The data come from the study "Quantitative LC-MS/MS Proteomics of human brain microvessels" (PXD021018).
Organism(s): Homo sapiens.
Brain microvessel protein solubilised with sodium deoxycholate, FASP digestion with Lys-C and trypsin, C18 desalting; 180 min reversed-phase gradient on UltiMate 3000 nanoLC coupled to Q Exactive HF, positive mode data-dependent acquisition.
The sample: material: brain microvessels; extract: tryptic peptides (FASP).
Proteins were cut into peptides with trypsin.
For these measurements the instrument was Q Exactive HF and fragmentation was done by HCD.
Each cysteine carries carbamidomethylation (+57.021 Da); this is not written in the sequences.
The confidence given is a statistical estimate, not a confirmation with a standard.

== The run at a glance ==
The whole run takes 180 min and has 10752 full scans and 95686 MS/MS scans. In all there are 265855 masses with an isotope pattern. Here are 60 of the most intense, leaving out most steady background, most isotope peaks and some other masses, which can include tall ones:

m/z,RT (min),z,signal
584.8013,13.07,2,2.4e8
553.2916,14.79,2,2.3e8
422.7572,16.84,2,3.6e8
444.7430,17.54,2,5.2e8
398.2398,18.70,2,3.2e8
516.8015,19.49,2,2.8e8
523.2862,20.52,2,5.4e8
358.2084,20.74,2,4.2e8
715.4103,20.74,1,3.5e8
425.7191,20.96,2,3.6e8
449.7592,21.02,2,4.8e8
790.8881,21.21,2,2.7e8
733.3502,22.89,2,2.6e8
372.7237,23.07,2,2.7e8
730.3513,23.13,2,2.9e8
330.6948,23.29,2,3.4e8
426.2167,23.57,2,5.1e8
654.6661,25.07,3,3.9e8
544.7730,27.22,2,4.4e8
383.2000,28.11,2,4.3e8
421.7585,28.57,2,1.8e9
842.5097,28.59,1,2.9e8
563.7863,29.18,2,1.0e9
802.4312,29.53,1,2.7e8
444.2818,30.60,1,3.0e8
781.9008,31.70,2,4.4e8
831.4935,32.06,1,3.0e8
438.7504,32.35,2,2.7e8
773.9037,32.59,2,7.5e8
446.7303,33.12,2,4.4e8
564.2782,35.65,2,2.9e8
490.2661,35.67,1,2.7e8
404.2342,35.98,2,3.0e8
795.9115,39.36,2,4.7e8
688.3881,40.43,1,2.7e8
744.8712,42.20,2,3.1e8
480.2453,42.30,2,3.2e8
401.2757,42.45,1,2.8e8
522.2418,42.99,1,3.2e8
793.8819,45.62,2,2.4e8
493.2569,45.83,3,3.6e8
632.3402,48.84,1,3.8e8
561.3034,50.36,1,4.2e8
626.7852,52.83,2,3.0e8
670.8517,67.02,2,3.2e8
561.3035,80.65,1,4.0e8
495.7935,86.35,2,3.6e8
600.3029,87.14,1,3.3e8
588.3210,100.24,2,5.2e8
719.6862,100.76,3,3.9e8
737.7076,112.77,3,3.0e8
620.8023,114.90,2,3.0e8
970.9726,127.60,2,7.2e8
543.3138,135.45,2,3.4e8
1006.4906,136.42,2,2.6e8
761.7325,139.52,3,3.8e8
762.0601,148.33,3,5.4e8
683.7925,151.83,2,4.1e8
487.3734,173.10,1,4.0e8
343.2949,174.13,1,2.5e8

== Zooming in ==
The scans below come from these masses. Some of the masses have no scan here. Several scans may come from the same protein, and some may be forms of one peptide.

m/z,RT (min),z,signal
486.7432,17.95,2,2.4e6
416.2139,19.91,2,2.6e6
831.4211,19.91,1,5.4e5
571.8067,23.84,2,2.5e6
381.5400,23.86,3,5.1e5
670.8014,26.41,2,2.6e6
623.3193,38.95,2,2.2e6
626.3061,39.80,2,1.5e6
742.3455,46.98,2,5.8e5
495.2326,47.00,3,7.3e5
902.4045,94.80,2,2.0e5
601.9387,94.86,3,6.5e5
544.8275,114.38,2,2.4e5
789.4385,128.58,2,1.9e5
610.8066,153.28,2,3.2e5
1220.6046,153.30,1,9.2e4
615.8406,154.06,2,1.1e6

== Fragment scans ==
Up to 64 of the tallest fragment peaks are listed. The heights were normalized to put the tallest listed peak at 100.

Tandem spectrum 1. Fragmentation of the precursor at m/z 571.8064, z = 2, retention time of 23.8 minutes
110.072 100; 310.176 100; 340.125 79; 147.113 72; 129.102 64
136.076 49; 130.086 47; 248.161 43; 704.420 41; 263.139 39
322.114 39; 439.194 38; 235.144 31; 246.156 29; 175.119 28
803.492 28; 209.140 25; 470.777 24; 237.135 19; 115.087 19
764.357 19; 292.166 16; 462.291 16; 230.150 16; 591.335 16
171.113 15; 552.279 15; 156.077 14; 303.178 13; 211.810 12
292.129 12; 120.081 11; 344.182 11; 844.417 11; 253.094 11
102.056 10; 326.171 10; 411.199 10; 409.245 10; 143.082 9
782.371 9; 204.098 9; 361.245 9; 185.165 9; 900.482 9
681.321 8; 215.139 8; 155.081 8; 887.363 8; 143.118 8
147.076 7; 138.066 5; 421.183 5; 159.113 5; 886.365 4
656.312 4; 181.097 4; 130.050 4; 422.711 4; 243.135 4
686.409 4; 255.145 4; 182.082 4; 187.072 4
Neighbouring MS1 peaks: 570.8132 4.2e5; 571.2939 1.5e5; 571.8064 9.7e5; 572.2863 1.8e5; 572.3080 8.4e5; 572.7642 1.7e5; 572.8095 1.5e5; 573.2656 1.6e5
Matched peaks:
y1+: 147.113
y2+: 248.161
y3+: 361.245
y4+: 462.291
y5+: 591.335
y6+: 704.420
y7+: 803.492
y8++: 470.777
b3+: 340.125
b4+: 439.194
b5+: 552.279
b6+: 681.321
b7+: 782.371
y1-H2O+: 129.102
y1-NH3+: 130.086
y2-H2O+: 230.150
y6-H2O+: 686.409
b3-H2O+: 322.114
b4-H2O+: 421.183
b7-H2O+: 764.357
a4+: 411.199
HV-CO internal: 209.140
TL internal: 215.139
HV internal: 237.135
IE internal: 243.135
DH internal: 253.094
IET-H2O internal: 326.171
IET internal: 344.182
imm. E: 102.056
imm. H: 110.072
ID: SDHVIETLTK
Posterior probability: 99%
Protein: Unconventional myosin-Ic (MYO1C, O00159)

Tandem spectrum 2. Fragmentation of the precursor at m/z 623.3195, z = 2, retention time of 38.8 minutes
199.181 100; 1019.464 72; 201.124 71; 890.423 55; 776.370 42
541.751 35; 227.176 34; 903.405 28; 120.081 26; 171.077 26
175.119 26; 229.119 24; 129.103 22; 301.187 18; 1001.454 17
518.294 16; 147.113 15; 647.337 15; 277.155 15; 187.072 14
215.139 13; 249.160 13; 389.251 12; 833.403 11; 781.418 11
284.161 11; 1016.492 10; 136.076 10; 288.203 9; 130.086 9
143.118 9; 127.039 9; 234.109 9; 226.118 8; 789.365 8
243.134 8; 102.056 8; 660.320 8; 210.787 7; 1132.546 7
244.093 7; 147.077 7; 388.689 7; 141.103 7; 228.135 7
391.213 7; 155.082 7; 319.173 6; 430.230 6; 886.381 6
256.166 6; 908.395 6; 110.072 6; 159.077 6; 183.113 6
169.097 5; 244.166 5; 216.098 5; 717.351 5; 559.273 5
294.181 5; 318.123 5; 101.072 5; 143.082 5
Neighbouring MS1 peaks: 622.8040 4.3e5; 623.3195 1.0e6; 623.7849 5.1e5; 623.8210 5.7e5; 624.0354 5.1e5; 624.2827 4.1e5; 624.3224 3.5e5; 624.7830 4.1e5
Matched peaks:
y1+: 175.119
y2+: 288.203
y3+: 389.251
y4+: 518.294
y5+: 647.337
y6++: 388.689
y7+: 833.403
y8+: 890.423
y9+: 1019.464
y10+: 1132.546
b2+: 227.176
y9-H2O+: 1001.454
a2+: 199.181
EG-CO internal: 159.077
EG internal: 187.072
TL internal: 215.139
LE internal: 243.134
EGG internal: 244.093
imm. E: 102.056
ID: LLEGGEEETLR
Posterior probability: 99%
Protein: Unconventional myosin-Ic (MYO1C, O00159)

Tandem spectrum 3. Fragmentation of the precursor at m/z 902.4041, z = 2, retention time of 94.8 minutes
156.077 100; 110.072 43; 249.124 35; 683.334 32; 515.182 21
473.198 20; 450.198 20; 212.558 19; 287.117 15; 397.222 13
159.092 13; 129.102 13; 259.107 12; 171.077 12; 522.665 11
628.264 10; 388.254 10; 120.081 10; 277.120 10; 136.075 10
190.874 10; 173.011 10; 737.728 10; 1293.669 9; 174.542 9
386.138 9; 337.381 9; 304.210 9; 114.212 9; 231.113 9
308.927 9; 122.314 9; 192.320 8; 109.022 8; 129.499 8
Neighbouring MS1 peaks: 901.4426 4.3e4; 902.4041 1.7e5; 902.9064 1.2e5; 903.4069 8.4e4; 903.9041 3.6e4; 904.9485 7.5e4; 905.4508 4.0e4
Matched peaks:
y1+: 156.077
y2+: 287.117
y3+: 473.198
y5+: 683.334
b2+: 277.120
b2-H2O+: 259.107
a2+: 249.124
PIW internal: 397.222
imm. H: 110.072
imm. F: 120.081
imm. W: 159.092
ID: EFGSVDDENKPIWMH
Posterior probability: 90%
Protein: Kinesin light chain 1 (KLC1, Q07866)

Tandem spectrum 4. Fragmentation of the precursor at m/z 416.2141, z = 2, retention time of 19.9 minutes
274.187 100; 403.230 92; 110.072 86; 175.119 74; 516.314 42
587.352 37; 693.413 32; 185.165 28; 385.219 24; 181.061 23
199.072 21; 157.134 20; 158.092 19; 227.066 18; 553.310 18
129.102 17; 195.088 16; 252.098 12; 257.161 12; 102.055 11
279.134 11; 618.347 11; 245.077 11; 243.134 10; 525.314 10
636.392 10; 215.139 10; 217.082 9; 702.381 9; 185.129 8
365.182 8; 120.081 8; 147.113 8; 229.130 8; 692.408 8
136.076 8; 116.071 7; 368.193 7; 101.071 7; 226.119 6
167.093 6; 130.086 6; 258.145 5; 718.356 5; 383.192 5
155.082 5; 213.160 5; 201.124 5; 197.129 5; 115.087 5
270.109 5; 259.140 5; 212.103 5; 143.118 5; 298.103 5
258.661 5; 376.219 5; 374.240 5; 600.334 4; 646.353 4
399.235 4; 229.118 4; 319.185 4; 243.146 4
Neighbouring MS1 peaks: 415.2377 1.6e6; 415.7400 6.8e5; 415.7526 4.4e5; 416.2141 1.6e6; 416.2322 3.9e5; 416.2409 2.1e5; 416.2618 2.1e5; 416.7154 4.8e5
Matched peaks:
y1+: 175.119
y2+: 274.187
y3+: 403.230
y4+: 516.314
y4++: 258.661
y5+: 587.352
y6+: 702.381
b2+: 245.077
y1-NH3+: 158.092
y2-NH3+: 257.161
y3-H2O+: 385.219
b2-H2O+: 227.066
b3-H2O+: 298.103
a1+: 102.055
a2+: 217.082
AL-CO internal: 157.134
AL internal: 185.129
EV-CO internal: 201.124
LE-CO internal: 215.139
EV internal: 229.118
LE internal: 243.134
ID: EDALEVR
Posterior probability: 99%
Protein: Unconventional myosin-Ic (MYO1C, O00159)

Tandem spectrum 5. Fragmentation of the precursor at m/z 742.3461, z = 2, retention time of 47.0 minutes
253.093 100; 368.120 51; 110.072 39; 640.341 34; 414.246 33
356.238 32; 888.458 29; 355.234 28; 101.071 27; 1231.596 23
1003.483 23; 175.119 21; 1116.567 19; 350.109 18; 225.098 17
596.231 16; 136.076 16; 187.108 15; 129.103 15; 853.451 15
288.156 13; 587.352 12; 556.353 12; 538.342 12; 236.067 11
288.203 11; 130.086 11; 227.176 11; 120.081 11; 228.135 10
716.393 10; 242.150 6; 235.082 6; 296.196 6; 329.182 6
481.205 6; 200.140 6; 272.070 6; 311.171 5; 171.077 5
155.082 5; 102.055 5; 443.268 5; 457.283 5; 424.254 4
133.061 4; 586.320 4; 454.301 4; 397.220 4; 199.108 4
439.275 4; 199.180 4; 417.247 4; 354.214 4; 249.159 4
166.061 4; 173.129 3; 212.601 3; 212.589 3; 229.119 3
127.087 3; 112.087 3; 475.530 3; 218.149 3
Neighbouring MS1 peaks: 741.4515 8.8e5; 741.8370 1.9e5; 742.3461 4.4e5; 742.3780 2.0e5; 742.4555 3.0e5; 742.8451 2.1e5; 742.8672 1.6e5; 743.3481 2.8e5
Matched peaks:
y1+: 175.119
y4+: 414.246
y6+: 640.341
y8+: 888.458
y9+: 1003.483
y10+: 1116.567
y11+: 1231.596
b2+: 253.093
b3+: 368.120
b4+: 481.205
b5+: 596.231
y4-NH3+: 397.220
b2-H2O+: 235.082
b3-H2O+: 350.109
a2+: 225.098
TP internal: 199.108
DL internal: 229.119
imm. E: 102.055
imm. H: 110.072
imm. R-NH3: 112.087
imm. F: 120.081
ID: DHDLDFTPEPAAR
Posterior probability: 99%
Protein: Myeloperoxidase (MPO, P05164)

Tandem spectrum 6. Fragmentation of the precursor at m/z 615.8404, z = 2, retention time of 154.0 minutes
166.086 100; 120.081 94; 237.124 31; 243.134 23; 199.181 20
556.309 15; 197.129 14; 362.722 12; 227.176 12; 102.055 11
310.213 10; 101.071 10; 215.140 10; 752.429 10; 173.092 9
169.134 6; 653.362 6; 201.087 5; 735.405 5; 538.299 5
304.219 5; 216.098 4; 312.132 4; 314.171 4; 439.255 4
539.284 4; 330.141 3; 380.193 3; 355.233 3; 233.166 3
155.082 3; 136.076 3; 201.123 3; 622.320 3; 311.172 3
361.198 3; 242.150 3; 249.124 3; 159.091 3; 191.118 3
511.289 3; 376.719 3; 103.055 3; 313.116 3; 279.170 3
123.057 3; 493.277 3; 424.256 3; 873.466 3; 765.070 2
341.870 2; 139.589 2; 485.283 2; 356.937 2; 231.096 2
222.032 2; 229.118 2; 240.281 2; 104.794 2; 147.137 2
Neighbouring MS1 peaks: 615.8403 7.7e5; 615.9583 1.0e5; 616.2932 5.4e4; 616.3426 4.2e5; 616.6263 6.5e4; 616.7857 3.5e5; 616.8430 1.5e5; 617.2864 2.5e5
Matched peaks:
y1+: 166.086
y2+: 237.124
b2+: 227.176
b3+: 355.233
b5+: 556.309
b6+: 653.362
b7+: 752.429
b4-H2O+: 424.256
b5-H2O+: 538.299
b5-NH3+: 539.284
b7-NH3+: 735.405
a2+: 199.181
PV-CO internal: 169.134
EA-CO internal: 173.092
PV internal: 197.129
EA internal: 201.087
LE-CO internal: 215.140
QS internal: 216.098
LQ internal: 242.150
LE internal: 243.134
PVL internal: 310.213
NPV internal: 311.172
QSN-H2O internal: 312.132
LEA internal: 314.171
QSN internal: 330.141
PVLE internal: 439.255
imm. Q: 101.071
imm. E: 102.055
imm. F: 120.081
ID: LLQSNPVLEAF
Posterior probability: 99%
Protein: Unconventional myosin-Ic (MYO1C, O00159) (or a close relative)

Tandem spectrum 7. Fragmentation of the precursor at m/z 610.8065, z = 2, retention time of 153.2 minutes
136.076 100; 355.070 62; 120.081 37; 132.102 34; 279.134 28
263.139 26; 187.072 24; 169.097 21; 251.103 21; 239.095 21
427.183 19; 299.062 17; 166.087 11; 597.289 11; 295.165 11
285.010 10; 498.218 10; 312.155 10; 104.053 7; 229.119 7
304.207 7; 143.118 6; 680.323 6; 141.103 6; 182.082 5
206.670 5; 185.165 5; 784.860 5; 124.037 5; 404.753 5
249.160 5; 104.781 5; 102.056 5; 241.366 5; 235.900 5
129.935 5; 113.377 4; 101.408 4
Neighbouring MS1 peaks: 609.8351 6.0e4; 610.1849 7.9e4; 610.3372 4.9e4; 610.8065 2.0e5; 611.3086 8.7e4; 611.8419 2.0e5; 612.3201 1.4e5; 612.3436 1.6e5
Matched peaks:
y1+: 132.102
y2+: 295.165
b2+: 169.097
b5+: 498.218
b6+: 597.289
b7-H2O+: 680.323
a2+: 141.103
PVD internal: 312.155
PVDD internal: 427.183
imm. Y: 136.076
ID: APVDDVTLDYL
Posterior probability: 99%
Protein: Ankyrin-2 (ANK2, Q01484)

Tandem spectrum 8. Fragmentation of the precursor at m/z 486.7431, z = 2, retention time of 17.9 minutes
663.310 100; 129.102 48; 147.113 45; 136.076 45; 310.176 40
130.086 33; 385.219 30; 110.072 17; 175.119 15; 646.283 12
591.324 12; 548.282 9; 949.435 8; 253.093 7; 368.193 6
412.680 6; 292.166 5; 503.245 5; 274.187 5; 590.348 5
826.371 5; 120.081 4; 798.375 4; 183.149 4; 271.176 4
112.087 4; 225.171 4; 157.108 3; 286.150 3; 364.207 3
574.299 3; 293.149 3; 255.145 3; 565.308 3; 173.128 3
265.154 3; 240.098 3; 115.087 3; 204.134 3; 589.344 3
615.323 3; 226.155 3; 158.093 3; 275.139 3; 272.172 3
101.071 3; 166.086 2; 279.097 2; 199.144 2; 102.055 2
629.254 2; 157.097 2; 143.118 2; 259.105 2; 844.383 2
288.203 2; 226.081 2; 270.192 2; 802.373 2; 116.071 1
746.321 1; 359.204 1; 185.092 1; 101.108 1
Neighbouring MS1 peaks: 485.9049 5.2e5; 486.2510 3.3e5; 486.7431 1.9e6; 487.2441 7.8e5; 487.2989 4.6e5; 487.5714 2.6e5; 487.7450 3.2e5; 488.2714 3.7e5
Matched peaks:
y1+: 147.113
y2+: 310.176
b2+: 270.192
b3+: 385.219
b4+: 548.282
b5+: 663.310
b6+: 826.371
y1-H2O+: 129.102
y1-NH3+: 130.086
y2-H2O+: 292.166
y2-NH3+: 293.149
b3-NH3+: 368.193
b5-NH3+: 646.283
a6+: 798.375
DY internal: 279.097
imm. K: 101.108
imm. R-NH3: 112.087
imm. Y: 136.076
ID: RLDYDYK
Posterior probability: 99%
Protein: Endophilin-A3 (SH3GL3, Q99963)

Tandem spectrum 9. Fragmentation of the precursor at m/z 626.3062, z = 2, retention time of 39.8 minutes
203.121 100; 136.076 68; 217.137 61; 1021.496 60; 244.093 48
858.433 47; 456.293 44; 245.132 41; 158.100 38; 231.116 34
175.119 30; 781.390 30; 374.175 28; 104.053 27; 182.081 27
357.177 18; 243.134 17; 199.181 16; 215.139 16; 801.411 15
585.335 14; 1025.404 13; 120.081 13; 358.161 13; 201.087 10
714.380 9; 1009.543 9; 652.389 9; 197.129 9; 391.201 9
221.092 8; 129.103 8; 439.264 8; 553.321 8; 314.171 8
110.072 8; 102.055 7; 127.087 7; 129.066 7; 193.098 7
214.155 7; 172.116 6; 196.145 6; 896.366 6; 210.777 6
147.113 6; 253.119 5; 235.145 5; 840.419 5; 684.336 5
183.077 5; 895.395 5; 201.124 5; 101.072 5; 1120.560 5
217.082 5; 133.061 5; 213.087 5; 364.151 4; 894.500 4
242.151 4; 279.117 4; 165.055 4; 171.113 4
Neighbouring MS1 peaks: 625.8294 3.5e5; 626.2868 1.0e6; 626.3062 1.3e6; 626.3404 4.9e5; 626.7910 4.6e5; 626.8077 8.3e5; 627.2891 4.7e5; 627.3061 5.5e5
Matched peaks:
y1+: 175.119
y4+: 456.293
y5+: 585.335
y6+: 714.380
y7+: 801.411
y8+: 858.433
y9+: 1021.496
y10+: 1120.560
b2+: 231.116
y4-NH3+: 439.264
y8-H2O+: 840.419
a2+: 203.121
YG-CO internal: 193.098
SE internal: 217.082
YG internal: 221.092
imm. E: 102.055
imm. M: 104.053
imm. Y: 136.076
ID: MVYGSEEPLAR
Posterior probability: 99%
Protein: Myeloperoxidase (MPO, P05164)

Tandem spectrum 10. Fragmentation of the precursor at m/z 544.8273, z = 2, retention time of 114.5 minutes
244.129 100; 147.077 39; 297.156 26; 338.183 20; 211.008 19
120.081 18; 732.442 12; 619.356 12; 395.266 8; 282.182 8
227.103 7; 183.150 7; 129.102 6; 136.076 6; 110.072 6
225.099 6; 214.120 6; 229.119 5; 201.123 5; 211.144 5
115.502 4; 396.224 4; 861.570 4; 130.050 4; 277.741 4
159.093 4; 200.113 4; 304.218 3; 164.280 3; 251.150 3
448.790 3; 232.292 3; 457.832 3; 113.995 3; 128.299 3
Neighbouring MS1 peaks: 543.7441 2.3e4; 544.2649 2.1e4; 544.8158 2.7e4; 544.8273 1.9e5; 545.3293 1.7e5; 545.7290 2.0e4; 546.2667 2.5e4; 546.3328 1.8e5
Matched peaks:
y1+: 147.077
y2+: 244.129
b2+: 225.099
b3+: 338.183
b6+: 619.356
b7+: 732.442
y1-NH3+: 130.050
y2-NH3+: 227.103
LP-CO internal: 183.150
LP internal: 211.144
HL internal: 251.150
PLA internal: 282.182
LPLA internal: 395.266
imm. H: 110.072
ID: SHLPLALLPQ
Posterior probability: 99%
Protein: Sulfotransferase 1A3 (SULT1A3, P0DMM9)

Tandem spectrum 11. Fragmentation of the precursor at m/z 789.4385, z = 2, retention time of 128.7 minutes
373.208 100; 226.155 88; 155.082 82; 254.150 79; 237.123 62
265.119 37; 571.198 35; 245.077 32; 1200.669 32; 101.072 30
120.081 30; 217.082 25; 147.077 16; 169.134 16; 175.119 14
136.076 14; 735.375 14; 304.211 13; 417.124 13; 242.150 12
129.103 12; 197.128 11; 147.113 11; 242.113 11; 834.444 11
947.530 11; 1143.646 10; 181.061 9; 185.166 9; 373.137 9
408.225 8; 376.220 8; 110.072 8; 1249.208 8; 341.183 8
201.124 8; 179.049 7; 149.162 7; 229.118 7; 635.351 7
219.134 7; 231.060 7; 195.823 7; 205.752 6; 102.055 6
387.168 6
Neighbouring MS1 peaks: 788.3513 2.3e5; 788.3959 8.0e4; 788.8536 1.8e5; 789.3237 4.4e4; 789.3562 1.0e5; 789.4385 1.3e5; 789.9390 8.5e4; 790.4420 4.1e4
Matched peaks:
y1+: 175.119
y6+: 735.375
y7+: 834.444
y8+: 947.530
y11+: 1200.669
b2+: 265.119
b11+: 1143.646
a2+: 237.123
GPV internal: 254.150
imm. Y: 136.076
ID: TYIGPVLVSVNPYR
Posterior probability: 99%
Protein: Unconventional myosin-Ic (MYO1C, O00159)

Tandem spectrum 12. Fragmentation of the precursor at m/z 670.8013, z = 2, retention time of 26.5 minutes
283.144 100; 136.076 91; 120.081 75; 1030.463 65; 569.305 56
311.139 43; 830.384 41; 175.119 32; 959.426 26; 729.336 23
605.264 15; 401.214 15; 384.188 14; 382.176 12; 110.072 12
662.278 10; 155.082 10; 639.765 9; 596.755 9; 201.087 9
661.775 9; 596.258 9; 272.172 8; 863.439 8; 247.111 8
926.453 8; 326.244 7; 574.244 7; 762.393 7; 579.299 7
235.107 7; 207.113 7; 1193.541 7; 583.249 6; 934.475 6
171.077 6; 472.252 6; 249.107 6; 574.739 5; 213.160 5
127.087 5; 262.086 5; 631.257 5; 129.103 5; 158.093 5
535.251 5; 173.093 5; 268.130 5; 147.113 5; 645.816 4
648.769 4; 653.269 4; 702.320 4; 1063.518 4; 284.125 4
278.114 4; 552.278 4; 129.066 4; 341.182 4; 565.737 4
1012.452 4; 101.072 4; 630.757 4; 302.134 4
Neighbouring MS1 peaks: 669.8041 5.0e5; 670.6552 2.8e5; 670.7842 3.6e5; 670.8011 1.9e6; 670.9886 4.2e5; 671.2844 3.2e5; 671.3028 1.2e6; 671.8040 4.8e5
Matched peaks:
y1+: 175.119
y3+: 401.214
y4+: 472.252
y5+: 569.305
y6+: 729.336
y7+: 830.384
y8+: 959.426
y9+: 1030.463
b2+: 311.139
b3+: 382.176
y1-NH3+: 158.093
y3-NH3+: 384.188
y5-NH3+: 552.278
y9-H2O+: 1012.452
a2+: 283.144
AE-CO internal: 173.093
AE internal: 201.087
YA-CO internal: 207.113
YA internal: 235.107
TC internal: 262.086
AET-H2O internal: 284.125
AET internal: 302.134
imm. F: 120.081
imm. Y: 136.076
ID: FYAETCPAPER
Posterior probability: 99%
Protein: Unconventional myosin-Ic (MYO1C, O00159)

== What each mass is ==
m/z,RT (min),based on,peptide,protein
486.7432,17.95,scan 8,RLDYDYK,SH3GL3
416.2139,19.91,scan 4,EDALEVR,MYO1C
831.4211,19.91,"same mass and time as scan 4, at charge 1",EDALEVR,MYO1C
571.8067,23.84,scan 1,SDHVIETLTK,MYO1C
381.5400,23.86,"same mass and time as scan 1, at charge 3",SDHVIETLTK,MYO1C
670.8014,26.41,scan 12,FYAETCPAPER,MYO1C
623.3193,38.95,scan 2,LLEGGEEETLR,MYO1C
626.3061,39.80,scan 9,MVYGSEEPLAR,MPO
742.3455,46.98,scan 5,DHDLDFTPEPAAR,MPO
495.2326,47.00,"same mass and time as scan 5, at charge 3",DHDLDFTPEPAAR,MPO
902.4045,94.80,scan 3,EFGSVDDENKPIWMH,KLC1
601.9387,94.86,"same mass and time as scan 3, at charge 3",EFGSVDDENKPIWMH,KLC1
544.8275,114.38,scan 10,SHLPLALLPQ,SULT1A3
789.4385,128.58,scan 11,TYIGPVLVSVNPYR,MYO1C
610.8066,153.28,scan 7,APVDDVTLDYL,ANK2
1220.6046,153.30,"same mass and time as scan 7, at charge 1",APVDDVTLDYL,ANK2
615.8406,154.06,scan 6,LLQSNPVLEAF,MYO1C (or a close relative)

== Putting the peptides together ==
- Scans 1, 2, 4, 6, 11 and 12: 6 peptides of Unconventional myosin-Ic (MYO1C, O00159). These scans cover residues 78-91, 156-166, 174-184, 243-253, 727-733 and 996-1005 of its 1063 residues. 1 of the peptides could also come from a close relative.
- Scans 5 and 9: 2 peptides of Myeloperoxidase (MPO, P05164). These scans cover residues 260-272 and 341-351 of its 745 residues.